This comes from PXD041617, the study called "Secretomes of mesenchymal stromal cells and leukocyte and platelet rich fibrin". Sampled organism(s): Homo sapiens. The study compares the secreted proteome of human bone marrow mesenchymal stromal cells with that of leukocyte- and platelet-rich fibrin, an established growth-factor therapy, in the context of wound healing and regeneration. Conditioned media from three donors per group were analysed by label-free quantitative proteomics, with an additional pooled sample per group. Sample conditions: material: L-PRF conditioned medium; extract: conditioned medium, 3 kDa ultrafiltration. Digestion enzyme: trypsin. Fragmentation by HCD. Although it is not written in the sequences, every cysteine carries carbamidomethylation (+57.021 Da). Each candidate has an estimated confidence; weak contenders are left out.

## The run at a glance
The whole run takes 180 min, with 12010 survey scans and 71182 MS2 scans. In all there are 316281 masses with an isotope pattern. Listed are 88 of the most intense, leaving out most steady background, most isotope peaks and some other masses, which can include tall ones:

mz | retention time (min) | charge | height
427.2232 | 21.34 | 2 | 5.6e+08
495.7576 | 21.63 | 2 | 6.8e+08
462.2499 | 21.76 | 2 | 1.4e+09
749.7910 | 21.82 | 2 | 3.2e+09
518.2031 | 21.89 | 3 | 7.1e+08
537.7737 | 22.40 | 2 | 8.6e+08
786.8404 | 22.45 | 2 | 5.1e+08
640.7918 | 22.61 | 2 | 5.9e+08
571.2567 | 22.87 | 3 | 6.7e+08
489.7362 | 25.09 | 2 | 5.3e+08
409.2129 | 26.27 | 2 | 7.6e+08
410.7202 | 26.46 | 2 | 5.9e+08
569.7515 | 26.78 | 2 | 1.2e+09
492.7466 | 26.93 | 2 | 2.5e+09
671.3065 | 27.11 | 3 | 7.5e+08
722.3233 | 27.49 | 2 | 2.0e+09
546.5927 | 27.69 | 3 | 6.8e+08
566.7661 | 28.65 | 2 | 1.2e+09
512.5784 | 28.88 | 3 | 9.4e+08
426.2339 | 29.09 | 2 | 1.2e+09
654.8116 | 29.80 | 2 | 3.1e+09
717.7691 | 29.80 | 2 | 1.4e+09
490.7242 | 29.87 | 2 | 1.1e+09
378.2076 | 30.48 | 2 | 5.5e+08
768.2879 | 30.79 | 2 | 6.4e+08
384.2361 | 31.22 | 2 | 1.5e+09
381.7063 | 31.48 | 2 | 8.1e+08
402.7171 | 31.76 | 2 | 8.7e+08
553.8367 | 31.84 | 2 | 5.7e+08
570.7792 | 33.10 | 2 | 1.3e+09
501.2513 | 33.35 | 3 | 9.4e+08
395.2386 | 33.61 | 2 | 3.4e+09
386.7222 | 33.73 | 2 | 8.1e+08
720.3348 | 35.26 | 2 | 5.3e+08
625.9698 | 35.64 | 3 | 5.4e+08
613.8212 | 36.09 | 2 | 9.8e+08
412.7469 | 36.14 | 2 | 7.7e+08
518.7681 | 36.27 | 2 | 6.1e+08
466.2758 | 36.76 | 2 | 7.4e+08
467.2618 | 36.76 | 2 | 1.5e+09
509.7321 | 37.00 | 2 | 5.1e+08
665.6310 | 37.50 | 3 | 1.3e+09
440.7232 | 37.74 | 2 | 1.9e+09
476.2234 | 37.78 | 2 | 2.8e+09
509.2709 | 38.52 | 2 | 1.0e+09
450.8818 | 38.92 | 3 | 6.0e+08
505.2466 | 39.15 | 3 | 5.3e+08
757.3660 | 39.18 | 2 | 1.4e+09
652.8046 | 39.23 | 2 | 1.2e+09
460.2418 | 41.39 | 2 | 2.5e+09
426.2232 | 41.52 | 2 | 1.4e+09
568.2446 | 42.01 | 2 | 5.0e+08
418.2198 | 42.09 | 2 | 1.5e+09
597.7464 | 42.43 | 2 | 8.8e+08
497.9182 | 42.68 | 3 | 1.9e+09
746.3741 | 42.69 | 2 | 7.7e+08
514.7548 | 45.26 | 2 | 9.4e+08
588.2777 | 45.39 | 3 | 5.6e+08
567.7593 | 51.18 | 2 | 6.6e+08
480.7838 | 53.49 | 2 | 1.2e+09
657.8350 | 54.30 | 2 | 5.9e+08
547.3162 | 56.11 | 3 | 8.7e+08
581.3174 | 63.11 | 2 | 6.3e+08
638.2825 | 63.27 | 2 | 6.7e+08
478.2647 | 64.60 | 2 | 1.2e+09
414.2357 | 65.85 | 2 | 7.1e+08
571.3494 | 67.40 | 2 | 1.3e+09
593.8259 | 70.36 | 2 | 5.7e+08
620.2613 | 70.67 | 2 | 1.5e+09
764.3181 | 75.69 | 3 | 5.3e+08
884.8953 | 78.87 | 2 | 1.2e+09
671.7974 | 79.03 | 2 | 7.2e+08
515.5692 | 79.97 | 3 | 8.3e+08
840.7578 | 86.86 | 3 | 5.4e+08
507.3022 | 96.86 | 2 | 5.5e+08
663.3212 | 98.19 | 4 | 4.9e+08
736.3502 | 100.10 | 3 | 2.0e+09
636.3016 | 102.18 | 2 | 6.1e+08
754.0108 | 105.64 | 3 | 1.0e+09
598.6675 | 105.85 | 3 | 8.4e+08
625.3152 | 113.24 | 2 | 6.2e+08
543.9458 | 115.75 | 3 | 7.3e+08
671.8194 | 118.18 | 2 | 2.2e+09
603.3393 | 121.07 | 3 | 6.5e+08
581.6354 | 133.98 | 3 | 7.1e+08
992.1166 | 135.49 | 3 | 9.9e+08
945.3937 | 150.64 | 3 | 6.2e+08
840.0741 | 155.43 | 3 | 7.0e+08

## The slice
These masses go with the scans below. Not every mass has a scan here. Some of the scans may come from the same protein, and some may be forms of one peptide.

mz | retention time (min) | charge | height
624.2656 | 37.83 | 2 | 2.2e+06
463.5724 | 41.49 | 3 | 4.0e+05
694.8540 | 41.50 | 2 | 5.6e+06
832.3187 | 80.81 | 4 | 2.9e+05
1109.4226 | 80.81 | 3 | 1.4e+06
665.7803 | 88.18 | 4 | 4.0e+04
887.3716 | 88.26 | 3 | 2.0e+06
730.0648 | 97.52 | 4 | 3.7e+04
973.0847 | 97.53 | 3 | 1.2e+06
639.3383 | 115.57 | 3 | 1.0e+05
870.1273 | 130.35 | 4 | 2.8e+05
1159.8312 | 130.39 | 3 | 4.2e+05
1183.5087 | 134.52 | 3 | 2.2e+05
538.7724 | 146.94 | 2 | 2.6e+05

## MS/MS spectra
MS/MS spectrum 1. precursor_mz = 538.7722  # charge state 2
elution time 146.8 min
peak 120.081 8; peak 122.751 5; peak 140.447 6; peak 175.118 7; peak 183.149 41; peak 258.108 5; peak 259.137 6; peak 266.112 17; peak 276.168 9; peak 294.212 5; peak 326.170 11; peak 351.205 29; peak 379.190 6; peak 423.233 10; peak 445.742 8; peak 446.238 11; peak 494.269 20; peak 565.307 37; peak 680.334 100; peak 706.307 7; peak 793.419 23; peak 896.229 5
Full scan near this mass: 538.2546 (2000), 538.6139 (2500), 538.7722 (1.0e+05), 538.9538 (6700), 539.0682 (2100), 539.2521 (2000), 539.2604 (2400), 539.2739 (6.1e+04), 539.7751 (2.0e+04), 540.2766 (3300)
Candidates:
1) EGPIDAAFTR | near certain
Fragment matches:
- 175.118: y_1
- 276.168: y_2
- 423.233: y_3
- 494.269: y_4
- 565.307: y_5
- 680.334: y_6
- 793.419: y_7
- 445.742: y_8(2+)
- 259.137: y_2-NH3
- 266.112: b_3-H2O
- 258.108: internal DAA
- 326.170: internal PID
- 120.081: imm F

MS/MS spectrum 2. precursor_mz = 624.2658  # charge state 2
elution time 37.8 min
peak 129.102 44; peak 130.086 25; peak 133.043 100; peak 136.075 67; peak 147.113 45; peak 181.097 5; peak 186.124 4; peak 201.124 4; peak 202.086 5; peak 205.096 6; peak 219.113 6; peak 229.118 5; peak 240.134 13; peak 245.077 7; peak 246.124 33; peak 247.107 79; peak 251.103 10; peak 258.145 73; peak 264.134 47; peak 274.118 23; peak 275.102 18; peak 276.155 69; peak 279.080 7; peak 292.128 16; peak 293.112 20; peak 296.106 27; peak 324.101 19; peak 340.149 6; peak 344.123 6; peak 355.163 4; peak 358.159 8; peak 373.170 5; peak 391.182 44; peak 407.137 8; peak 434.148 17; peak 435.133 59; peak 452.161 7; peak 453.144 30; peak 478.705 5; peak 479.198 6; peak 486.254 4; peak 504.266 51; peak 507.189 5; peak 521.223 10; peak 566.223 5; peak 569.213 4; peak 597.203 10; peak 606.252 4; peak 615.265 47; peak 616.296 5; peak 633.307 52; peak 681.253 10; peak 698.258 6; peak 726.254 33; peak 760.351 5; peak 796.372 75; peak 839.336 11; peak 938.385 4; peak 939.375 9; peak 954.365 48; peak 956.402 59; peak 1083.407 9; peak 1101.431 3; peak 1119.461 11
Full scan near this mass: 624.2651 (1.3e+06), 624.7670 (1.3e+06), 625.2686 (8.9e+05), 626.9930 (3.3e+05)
Candidates:
1) QYCYELDEK | near certain
Fragment matches:
- 147.113: y_1
- 276.155: y_2
- 391.182: y_3
- 504.266: y_4
- 633.307: y_5
- 796.372: y_6
- 956.402: y_7
- 478.705: y_7(2+)
- 1119.461: y_8
- 292.128: b_2
- 452.161: b_3
- 129.102: y_1-H2O
- 130.086: y_1-NH3
- 258.145: y_2-H2O
- 373.170: y_3-H2O
- 486.254: y_4-H2O
- 938.385: y_7-H2O
- 939.375: y_7-NH3
- 274.118: b_2-H2O
- 275.102: b_2-NH3
- 434.148: b_3-H2O
- 435.133: b_3-NH3
- 726.254: b_5-H2O
- 839.336: b_6-H2O
- 954.365: b_7-H2O
- 1083.407: b_8-H2O
- 264.134: a_2
- 615.265: parent-H2O(2+)
- 201.124: internal LD-CO
- 229.118: internal LD
- 245.077: internal DE
- 293.112: internal YE
- 296.106: internal YC-CO
- 324.101: internal YC
- 340.149: internal ELD-H2O
- 358.159: internal ELD
- 453.144: internal CYE
- 521.223: internal YELD
- 566.223: internal CYEL
- 133.043: imm C(cam)
- 136.075: imm Y

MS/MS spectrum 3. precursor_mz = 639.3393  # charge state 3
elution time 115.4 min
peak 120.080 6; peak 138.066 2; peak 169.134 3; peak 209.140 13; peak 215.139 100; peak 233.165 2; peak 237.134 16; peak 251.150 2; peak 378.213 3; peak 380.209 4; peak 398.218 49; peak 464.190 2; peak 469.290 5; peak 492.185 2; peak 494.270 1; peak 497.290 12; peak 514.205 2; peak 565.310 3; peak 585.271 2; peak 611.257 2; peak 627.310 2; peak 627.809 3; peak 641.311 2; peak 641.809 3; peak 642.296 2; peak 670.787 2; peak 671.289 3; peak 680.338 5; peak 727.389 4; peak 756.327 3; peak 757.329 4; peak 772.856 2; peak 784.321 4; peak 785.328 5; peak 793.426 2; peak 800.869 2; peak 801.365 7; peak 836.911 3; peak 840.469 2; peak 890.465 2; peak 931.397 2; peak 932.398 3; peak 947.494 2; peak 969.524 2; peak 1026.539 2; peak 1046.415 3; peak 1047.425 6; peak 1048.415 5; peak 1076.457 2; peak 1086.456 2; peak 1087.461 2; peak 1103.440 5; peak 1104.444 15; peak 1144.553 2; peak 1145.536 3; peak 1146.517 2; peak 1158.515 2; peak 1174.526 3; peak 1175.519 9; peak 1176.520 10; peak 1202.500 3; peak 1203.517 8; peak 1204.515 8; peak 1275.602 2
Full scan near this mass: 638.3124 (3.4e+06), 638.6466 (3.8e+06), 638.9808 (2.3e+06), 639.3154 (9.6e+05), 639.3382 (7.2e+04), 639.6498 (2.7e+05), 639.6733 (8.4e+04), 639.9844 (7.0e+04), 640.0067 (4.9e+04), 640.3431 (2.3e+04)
Relative to scan 1, this peptide measures about 839.47 Da heavier. The peaks in common include scan 1's y_4, y_5, y_6 and y_7.
Candidates:
1) IRDVWGIEGPIDAAFTR | very likely
Fragment matches:
- 494.270: y_4
- 565.310: y_5
- 680.338: y_6
- 793.426: y_7
- 890.465: y_8
- 947.494: y_9
- 727.389: b_6
- 840.469: b_7
- 969.524: b_8
- 1026.539: b_9
- 120.080: imm F

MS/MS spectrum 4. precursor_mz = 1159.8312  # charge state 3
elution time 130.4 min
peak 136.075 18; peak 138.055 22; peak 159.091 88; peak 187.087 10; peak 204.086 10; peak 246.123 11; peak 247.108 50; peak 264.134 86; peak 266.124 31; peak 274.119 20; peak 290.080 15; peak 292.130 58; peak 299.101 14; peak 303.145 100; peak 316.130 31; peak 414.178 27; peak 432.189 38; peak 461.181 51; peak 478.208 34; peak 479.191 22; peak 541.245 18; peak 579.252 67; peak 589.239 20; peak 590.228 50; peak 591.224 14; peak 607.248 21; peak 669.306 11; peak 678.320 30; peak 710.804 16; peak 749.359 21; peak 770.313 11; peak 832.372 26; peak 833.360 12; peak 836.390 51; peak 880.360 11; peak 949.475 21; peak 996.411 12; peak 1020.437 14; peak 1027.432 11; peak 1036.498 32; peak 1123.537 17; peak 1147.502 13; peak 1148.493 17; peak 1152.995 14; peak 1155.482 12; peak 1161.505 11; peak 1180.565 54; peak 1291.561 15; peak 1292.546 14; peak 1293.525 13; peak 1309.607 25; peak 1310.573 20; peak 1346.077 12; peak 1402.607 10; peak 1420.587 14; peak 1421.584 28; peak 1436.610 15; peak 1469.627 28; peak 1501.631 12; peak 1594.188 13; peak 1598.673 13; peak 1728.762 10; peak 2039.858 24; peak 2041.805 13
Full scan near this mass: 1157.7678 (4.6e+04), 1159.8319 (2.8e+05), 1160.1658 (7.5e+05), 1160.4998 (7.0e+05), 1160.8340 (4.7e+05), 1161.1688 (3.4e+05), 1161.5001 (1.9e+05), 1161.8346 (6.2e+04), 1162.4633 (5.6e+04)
Candidates:
1) QYWEYQFQHQPSQEECEGSSLSAVFEHF | near certain
Fragment matches:
- 303.145: y_2
- 432.189: y_3
- 579.252: y_4
- 678.320: y_5
- 749.359: y_6
- 836.390: y_7
- 949.475: y_8
- 1036.498: y_9
- 1123.537: y_10
- 1180.565: y_11
- 1309.607: y_12
- 1469.627: y_13
- 1598.673: y_14
- 2039.858: y_18
- 1020.437: y_18(2+)
- 1152.995: y_20(2+)
- 292.130: b_2
- 478.208: b_3
- 607.248: b_4
- 770.313: b_5
- 1310.573: b_9
- 414.178: y_3-H2O
- 1346.077: y_23-NH3(2+)
- 274.119: b_2-H2O
- 461.181: b_3-NH3
- 589.239: b_4-H2O
- 590.228: b_4-NH3
- 880.360: b_6-H2O
- 1027.432: b_7-H2O
- 1155.482: b_8-H2O
- 1292.546: b_9-H2O
- 1293.525: b_9-NH3
- 1420.587: b_10-H2O
- 1421.584: b_10-NH3
- 710.804: b_10-H2O(2+)
- 996.411: b_15-NH3(2+)
- 264.134: a_2
- 266.124: internal QH
- 290.080: internal EC
- 316.130: internal WE
- 479.191: internal YWE
- 136.075: imm Y
- 159.091: imm W

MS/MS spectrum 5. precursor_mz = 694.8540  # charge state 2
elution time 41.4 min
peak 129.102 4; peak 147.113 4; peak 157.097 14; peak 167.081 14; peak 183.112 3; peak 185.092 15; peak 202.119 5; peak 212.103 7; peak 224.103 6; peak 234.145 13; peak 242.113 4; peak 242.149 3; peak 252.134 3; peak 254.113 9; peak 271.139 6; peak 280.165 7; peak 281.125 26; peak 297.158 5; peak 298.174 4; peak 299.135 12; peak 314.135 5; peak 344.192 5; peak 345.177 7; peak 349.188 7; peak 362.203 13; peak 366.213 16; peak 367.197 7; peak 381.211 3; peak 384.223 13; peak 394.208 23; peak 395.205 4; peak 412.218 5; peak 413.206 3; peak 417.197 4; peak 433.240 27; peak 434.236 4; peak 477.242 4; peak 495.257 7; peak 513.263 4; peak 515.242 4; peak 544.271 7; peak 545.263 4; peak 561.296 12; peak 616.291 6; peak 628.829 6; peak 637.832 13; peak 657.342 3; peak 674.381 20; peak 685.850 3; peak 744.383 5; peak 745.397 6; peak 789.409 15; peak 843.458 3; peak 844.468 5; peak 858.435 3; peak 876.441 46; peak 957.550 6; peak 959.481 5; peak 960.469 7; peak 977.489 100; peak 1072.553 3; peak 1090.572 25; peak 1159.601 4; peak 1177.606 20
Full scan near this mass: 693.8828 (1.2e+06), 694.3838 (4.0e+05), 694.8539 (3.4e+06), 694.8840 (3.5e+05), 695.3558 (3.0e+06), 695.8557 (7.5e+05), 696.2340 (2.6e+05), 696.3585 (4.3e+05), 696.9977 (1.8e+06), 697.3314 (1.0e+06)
Candidates:
1) GGPSLTSDLQAQSK | near certain
Fragment matches:
- 147.113: y_1
- 234.145: y_2
- 362.203: y_3
- 433.240: y_4
- 561.296: y_5
- 674.381: y_6
- 789.409: y_7
- 395.205: y_7(2+)
- 876.441: y_8
- 977.489: y_9
- 1090.572: y_10
- 1177.606: y_11
- 637.832: y_12(2+)
- 212.103: b_3
- 299.135: b_4
- 412.218: b_5
- 513.263: b_6
- 129.102: y_1-H2O
- 344.192: y_3-H2O
- 345.177: y_3-NH3
- 544.271: y_5-NH3
- 858.435: y_8-H2O
- 959.481: y_9-H2O
- 960.469: y_9-NH3
- 1072.553: y_10-H2O
- 1159.601: y_11-H2O
- 628.829: y_12-H2O(2+)
- 657.342: y_13-H2O(2+)
- 281.125: b_4-H2O
- 394.208: b_5-H2O
- 495.257: b_6-H2O
- 271.139: a_4
- 384.223: a_5
- 685.850: parent-H2O(2+)
- 157.097: internal PS-CO
- 167.081: internal PS-H2O
- 185.092: internal PS
- 224.103: internal GPS-H2O
- 242.113: internal GPS
- 242.149: internal LQ
- 280.165: internal PSL-H2O
- 298.174: internal PSL
- 417.197: internal LTSD

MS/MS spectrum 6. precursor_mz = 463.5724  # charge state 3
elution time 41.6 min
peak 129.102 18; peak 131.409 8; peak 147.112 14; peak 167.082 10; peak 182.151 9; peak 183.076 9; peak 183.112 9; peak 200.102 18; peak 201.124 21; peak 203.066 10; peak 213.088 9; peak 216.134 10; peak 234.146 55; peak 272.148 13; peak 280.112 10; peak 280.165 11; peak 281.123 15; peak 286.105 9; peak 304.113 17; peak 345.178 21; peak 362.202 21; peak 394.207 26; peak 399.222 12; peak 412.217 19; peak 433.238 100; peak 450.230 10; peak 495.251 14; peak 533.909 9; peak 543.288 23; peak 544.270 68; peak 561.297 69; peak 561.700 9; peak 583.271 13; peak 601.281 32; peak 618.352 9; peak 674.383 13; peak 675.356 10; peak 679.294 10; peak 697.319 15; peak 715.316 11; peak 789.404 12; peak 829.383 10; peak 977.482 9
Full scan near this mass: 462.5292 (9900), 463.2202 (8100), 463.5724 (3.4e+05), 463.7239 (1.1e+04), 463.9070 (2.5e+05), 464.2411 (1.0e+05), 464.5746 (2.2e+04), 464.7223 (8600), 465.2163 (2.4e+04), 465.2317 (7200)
The same neutral mass as scan 5, at another charge and at about the same time. The peaks in common include that scan's y_1, y_2, y_3, y_4, y_5, y_6, y_7 and y_9.
Candidates:
1) GGPSLTSDLQAQSK | near certain
Fragment matches:
- 147.112: y_1
- 234.146: y_2
- 362.202: y_3
- 433.238: y_4
- 561.297: y_5
- 674.383: y_6
- 789.404: y_7
- 977.482: y_9
- 412.217: b_5
- 715.316: b_8
- 129.102: y_1-H2O
- 216.134: y_2-H2O
- 345.178: y_3-NH3
- 543.288: y_5-H2O
- 544.270: y_5-NH3
- 272.148: y_5-H2O(2+)
- 281.123: b_4-H2O
- 394.207: b_5-H2O
- 495.251: b_6-H2O
- 697.319: b_8-H2O
- 183.112: internal SL-H2O
- 200.102: internal QA
- 201.124: internal SL
- 203.066: internal SD
- 286.105: internal TSD-H2O
- 304.113: internal TSD
- 399.222: internal PSLT
- 601.281: internal PSLTSD

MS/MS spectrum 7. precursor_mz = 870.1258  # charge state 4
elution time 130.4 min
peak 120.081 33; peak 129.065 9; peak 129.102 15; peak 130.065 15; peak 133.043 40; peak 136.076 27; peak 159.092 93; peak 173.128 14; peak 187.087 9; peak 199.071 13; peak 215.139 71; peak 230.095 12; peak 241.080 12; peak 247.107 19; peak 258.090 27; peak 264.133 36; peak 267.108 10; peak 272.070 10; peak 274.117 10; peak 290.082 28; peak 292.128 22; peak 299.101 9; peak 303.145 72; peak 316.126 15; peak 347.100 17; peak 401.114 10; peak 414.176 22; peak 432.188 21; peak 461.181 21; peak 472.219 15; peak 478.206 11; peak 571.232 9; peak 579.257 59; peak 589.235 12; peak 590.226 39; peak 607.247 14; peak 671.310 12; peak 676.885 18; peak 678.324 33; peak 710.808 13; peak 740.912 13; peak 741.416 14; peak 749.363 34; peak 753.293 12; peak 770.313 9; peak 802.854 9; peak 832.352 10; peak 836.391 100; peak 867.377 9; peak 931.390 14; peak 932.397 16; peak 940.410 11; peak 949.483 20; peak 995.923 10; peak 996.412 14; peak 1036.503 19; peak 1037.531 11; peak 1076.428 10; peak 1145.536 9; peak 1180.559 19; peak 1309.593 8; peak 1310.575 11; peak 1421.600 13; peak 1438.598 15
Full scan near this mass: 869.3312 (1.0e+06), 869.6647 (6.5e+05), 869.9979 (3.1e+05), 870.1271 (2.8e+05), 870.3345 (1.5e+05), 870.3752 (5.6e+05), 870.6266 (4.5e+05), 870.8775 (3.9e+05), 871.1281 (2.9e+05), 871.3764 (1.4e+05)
The same neutral mass as scan 4, in a different charge state and at about the same time. Recurring here: scan 4's y_4, y_5, y_6, y_7, y_8, y_9, y_11 and y_12.
Candidates:
1) QYWEYQFQHQPSQEECEGSSLSAVFEHF | near certain
Fragment matches:
- 303.145: y_2
- 432.188: y_3
- 579.257: y_4
- 678.324: y_5
- 749.363: y_6
- 836.391: y_7
- 949.483: y_8
- 1036.503: y_9
- 1180.559: y_11
- 1309.593: y_12
- 292.128: b_2
- 478.206: b_3
- 607.247: b_4
- 770.313: b_5
- 1310.575: b_9
- 1438.598: b_10
- 940.410: b_14(2+)
- 414.176: y_3-H2O
- 274.117: b_2-H2O
- 461.181: b_3-NH3
- 589.235: b_4-H2O
- 590.226: b_4-NH3
- 753.293: b_5-NH3
- 1421.600: b_10-NH3
- 710.808: b_10-H2O(2+)
- 802.854: b_12-H2O(2+)
- 867.377: b_13-NH3(2+)
- 931.390: b_14-H2O(2+)
- 995.923: b_15-H2O(2+)
- 996.412: b_15-NH3(2+)
- 1076.428: b_16-NH3(2+)
- 264.133: a_2
- 267.108: internal EH
- 272.070: internal EC-H2O
- 290.082: internal EC
- 316.126: internal WE
- 347.100: internal CEG
- 571.232: internal PSQEE
- 120.081: imm F
- 133.043: imm C(cam)
- 136.076: imm Y
- 159.092: imm W

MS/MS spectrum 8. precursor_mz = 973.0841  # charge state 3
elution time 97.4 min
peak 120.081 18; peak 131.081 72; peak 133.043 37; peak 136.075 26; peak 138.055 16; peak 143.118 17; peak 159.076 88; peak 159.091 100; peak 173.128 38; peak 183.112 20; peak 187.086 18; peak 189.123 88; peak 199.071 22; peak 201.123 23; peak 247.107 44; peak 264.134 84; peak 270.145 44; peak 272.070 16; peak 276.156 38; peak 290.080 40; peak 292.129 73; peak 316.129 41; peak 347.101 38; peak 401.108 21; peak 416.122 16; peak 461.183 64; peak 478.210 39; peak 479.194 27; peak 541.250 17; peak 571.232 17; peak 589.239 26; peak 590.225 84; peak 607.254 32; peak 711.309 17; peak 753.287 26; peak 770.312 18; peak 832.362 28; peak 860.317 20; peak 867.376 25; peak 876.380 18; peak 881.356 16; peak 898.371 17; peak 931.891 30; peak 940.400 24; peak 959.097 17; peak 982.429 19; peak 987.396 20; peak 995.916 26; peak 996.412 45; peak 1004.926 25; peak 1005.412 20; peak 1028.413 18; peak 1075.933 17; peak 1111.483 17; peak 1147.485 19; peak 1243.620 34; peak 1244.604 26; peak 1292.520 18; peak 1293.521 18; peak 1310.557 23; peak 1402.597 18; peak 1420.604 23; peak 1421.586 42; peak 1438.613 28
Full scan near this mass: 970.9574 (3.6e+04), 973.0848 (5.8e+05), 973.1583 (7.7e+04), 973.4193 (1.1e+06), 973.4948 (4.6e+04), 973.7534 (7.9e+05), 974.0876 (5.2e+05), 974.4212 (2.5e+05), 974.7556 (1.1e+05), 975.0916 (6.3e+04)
Compared with scan 4, this peptide measures about 560.24 Da lighter. Shared peaks include that scan's b_2, b_3, b_4, b_5 and b_9. Shifted by that mass: scan 4's y_6 to 189.123 (y_2 here), y_7 to 276.156 (y_3 here).
Candidates:
1) QYWEYQFQHQPSQEECEGSSLSAV | very likely
Fragment matches:
- 189.123: y_2
- 276.156: y_3
- 292.129: b_2
- 478.210: b_3
- 607.254: b_4
- 770.312: b_5
- 898.371: b_6
- 1310.557: b_9
- 1438.613: b_10
- 940.400: b_14(2+)
- 1004.926: b_15(2+)
- 1147.485: y_20-NH3(2+)
- 461.183: b_3-NH3
- 589.239: b_4-H2O
- 590.225: b_4-NH3
- 753.287: b_5-NH3
- 1028.413: b_7-NH3
- 1293.521: b_9-NH3
- 1420.604: b_10-H2O
- 1421.586: b_10-NH3
- 867.376: b_13-NH3(2+)
- 931.891: b_14-NH3(2+)
- 995.916: b_15-H2O(2+)
- 996.412: b_15-NH3(2+)
- 1075.933: b_16-H2O(2+)
- 264.134: a_2
- 131.081: internal SA-CO
- 159.076: internal SA
- 173.128: internal SL-CO
- 183.112: internal SL-H2O
- 201.123: internal SL
- 272.070: internal EC-H2O
- 290.080: internal EC
- 316.129: internal WE
- 347.101: internal CEG
- 479.194: internal YWE
- 541.250: internal QFQH
- 571.232: internal PSQEE
- 120.081: imm F
- 133.043: imm C(cam)
- 136.075: imm Y
- 159.091: imm W

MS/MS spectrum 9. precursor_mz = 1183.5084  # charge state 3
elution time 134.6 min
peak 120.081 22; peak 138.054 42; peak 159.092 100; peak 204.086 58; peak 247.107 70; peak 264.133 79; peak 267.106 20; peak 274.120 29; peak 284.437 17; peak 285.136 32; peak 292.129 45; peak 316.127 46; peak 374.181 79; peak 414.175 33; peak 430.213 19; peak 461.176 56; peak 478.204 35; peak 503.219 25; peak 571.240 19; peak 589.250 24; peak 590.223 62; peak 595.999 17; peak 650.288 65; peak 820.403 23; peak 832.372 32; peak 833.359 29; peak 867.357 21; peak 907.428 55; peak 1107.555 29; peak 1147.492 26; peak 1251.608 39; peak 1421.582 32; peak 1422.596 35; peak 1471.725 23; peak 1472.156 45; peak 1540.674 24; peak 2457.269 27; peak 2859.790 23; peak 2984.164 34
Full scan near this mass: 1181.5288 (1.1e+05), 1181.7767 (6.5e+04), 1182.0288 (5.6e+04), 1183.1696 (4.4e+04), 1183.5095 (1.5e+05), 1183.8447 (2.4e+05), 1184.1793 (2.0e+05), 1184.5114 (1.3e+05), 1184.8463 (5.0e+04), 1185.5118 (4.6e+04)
Relative to scan 7, this peptide measures about 71.03 Da heavier. Shared peaks include that scan's b_2 and b_3. Shifted by that mass: scan 7's y_2 to 374.181 (y_3 here), y_3 to 503.219 (y_4 here), y_4 to 650.288 (y_5 here), y_6 to 820.403 (y_7 here), y_7 to 907.428 (y_8 here).
Candidates:
1) QYWEYQFQHQPSQEECEGSSLSAVFEHFA | very likely
Fragment matches:
- 374.181: y_3
- 503.219: y_4
- 650.288: y_5
- 820.403: y_7
- 907.428: y_8
- 1107.555: y_10
- 1251.608: y_12
- 1540.674: y_14
- 292.129: b_2
- 478.204: b_3
- 274.120: b_2-H2O
- 461.176: b_3-NH3
- 589.250: b_4-H2O
- 590.223: b_4-NH3
- 1421.582: b_10-NH3
- 867.357: b_13-NH3(2+)
- 264.133: a_2
- 267.106: internal EH
- 285.136: internal HF
- 316.127: internal WE
- 414.175: internal FEH
- 120.081: imm F
- 159.092: imm W
- 1422.596: b_10-NH3 iso1

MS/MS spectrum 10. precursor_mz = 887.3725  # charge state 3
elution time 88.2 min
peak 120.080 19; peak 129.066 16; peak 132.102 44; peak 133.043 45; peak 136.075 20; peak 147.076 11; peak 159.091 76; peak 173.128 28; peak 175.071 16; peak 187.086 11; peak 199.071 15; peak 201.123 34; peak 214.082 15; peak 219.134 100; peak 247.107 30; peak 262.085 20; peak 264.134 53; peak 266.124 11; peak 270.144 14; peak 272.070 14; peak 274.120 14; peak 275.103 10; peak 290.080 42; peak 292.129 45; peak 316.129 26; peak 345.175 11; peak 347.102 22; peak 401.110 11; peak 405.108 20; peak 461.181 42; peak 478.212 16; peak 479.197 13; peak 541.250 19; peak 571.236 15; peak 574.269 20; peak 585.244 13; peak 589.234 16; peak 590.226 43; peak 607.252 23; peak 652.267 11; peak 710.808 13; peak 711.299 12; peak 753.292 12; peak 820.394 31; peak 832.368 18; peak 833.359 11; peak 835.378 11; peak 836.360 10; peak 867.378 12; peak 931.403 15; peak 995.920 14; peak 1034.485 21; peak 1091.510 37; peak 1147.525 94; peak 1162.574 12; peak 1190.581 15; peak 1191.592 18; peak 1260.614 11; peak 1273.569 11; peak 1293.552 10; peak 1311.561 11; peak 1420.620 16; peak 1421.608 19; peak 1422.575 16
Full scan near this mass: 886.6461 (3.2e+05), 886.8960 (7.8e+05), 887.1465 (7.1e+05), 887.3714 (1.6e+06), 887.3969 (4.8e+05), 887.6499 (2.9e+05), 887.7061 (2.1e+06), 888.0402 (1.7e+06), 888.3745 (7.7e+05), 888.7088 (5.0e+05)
Compared with scan 8, this peptide measures about 257.13 Da lighter. Recurring here: scan 8's b_2, b_3 and b_4.
Candidates:
1) QYWEYQFQHQPSQEECEGSSL | very likely
Fragment matches:
- 132.102: y_1
- 219.134: y_2
- 652.267: y_6
- 292.129: b_2
- 478.212: b_3
- 607.252: b_4
- 201.123: y_2-H2O
- 345.175: y_4-H2O
- 274.120: b_2-H2O
- 275.103: b_2-NH3
- 461.181: b_3-NH3
- 589.234: b_4-H2O
- 590.226: b_4-NH3
- 753.292: b_5-NH3
- 1293.552: b_9-NH3
- 1420.620: b_10-H2O
- 1421.608: b_10-NH3
- 710.808: b_10-H2O(2+)
- 711.299: b_10-NH3(2+)
- 867.378: b_13-NH3(2+)
- 931.403: b_14-H2O(2+)
- 995.920: b_15-H2O(2+)
- 264.134: a_2
- 147.076: internal SS-CO
- 175.071: internal SS
- 262.085: internal EC-CO
- 266.124: internal QH
- 272.070: internal EC-H2O
- 290.080: internal EC
- 316.129: internal WE
- 347.102: internal CEG
- 541.250: internal QFQH
- 571.236: internal PSQEE
- 120.080: imm F
- 133.043: imm C(cam)
- 136.075: imm Y
- 159.091: imm W

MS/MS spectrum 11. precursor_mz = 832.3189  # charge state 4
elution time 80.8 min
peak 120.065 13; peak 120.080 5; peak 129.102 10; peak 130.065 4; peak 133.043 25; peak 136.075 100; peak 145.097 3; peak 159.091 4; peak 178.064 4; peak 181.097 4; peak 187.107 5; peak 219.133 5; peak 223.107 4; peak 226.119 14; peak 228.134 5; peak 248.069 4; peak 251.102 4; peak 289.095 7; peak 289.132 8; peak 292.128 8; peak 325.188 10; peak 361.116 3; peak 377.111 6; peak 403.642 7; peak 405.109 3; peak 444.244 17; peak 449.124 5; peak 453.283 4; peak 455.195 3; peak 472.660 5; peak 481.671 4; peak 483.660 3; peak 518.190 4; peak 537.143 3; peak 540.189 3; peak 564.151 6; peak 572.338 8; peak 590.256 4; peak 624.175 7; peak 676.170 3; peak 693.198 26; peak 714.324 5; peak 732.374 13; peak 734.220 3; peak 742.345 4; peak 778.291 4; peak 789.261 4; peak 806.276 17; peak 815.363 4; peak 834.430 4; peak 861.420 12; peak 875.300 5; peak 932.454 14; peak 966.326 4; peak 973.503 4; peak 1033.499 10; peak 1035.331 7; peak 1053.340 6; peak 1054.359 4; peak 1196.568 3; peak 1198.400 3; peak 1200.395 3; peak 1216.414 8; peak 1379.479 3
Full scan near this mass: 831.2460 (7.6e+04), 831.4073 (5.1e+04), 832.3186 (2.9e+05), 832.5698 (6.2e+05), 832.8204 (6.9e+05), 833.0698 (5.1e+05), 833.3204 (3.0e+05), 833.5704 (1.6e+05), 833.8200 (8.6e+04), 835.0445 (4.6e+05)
Candidates:
1) CQCDELCSYYQSCCTDYTAECKPQVT | near certain
Fragment matches:
- 120.065: y_1
- 219.133: y_2
- 444.244: y_4
- 572.338: y_5
- 732.374: y_6
- 861.420: y_7
- 932.454: y_8
- 1033.499: y_9
- 1196.568: y_10
- 289.095: b_2
- 449.124: b_3
- 564.151: b_4
- 693.198: b_5
- 806.276: b_6
- 966.326: b_7
- 1053.340: b_8
- 1216.414: b_9
- 1379.479: b_10
- 676.170: b_5-NH3
- 789.261: b_6-NH3
- 1035.331: b_8-H2O
- 1198.400: b_9-H2O
- 133.043: a_1
- 778.291: a_6
- 223.107: internal SY-CO
- 226.119: internal PQ
- 228.134: internal QV
- 248.069: internal CS
- 251.102: internal SY
- 289.132: internal CK
- 292.128: internal YQ
- 325.188: internal PQV
- 361.116: internal AEC
- 377.111: internal CTD
- 405.109: internal CDE
- 453.283: internal KPQV
- 455.195: internal YYQ
- 518.190: internal CDEL
- 537.143: internal CCTD
- 136.075: imm Y

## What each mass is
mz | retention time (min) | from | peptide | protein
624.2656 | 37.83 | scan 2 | QYCYELDEK | VTN
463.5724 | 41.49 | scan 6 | GGPSLTSDLQAQSK | VTN
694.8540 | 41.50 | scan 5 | GGPSLTSDLQAQSK | VTN
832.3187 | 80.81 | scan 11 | CQCDELCSYYQSCCTDYTAECKPQVT | VTN
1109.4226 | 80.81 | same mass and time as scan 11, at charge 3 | CQCDELCSYYQSCCTDYTAECKPQVT | VTN
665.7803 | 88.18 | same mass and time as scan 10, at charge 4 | QYWEYQFQHQPSQEECEGSSL | VTN
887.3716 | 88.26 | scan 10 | QYWEYQFQHQPSQEECEGSSL | VTN
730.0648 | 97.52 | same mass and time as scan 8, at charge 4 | QYWEYQFQHQPSQEECEGSSLSAV | VTN
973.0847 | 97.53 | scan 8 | QYWEYQFQHQPSQEECEGSSLSAV | VTN
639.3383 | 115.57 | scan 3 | IRDVWGIEGPIDAAFTR | VTN
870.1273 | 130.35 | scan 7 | QYWEYQFQHQPSQEECEGSSLSAVFEHF | VTN
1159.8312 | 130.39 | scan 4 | QYWEYQFQHQPSQEECEGSSLSAVFEHF | VTN
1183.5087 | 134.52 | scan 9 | QYWEYQFQHQPSQEECEGSSLSAVFEHFA | VTN
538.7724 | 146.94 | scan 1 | EGPIDAAFTR | VTN

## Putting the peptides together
- Scans 1, 2, 3, 4, 5, 6, 7, 8, 9, 10 and 11: 9 peptides of Vitronectin (VTN, P04004). These scans cover residues 38-63, 94-107, 178-186, 196-212 and 278-306 of its 478 residues.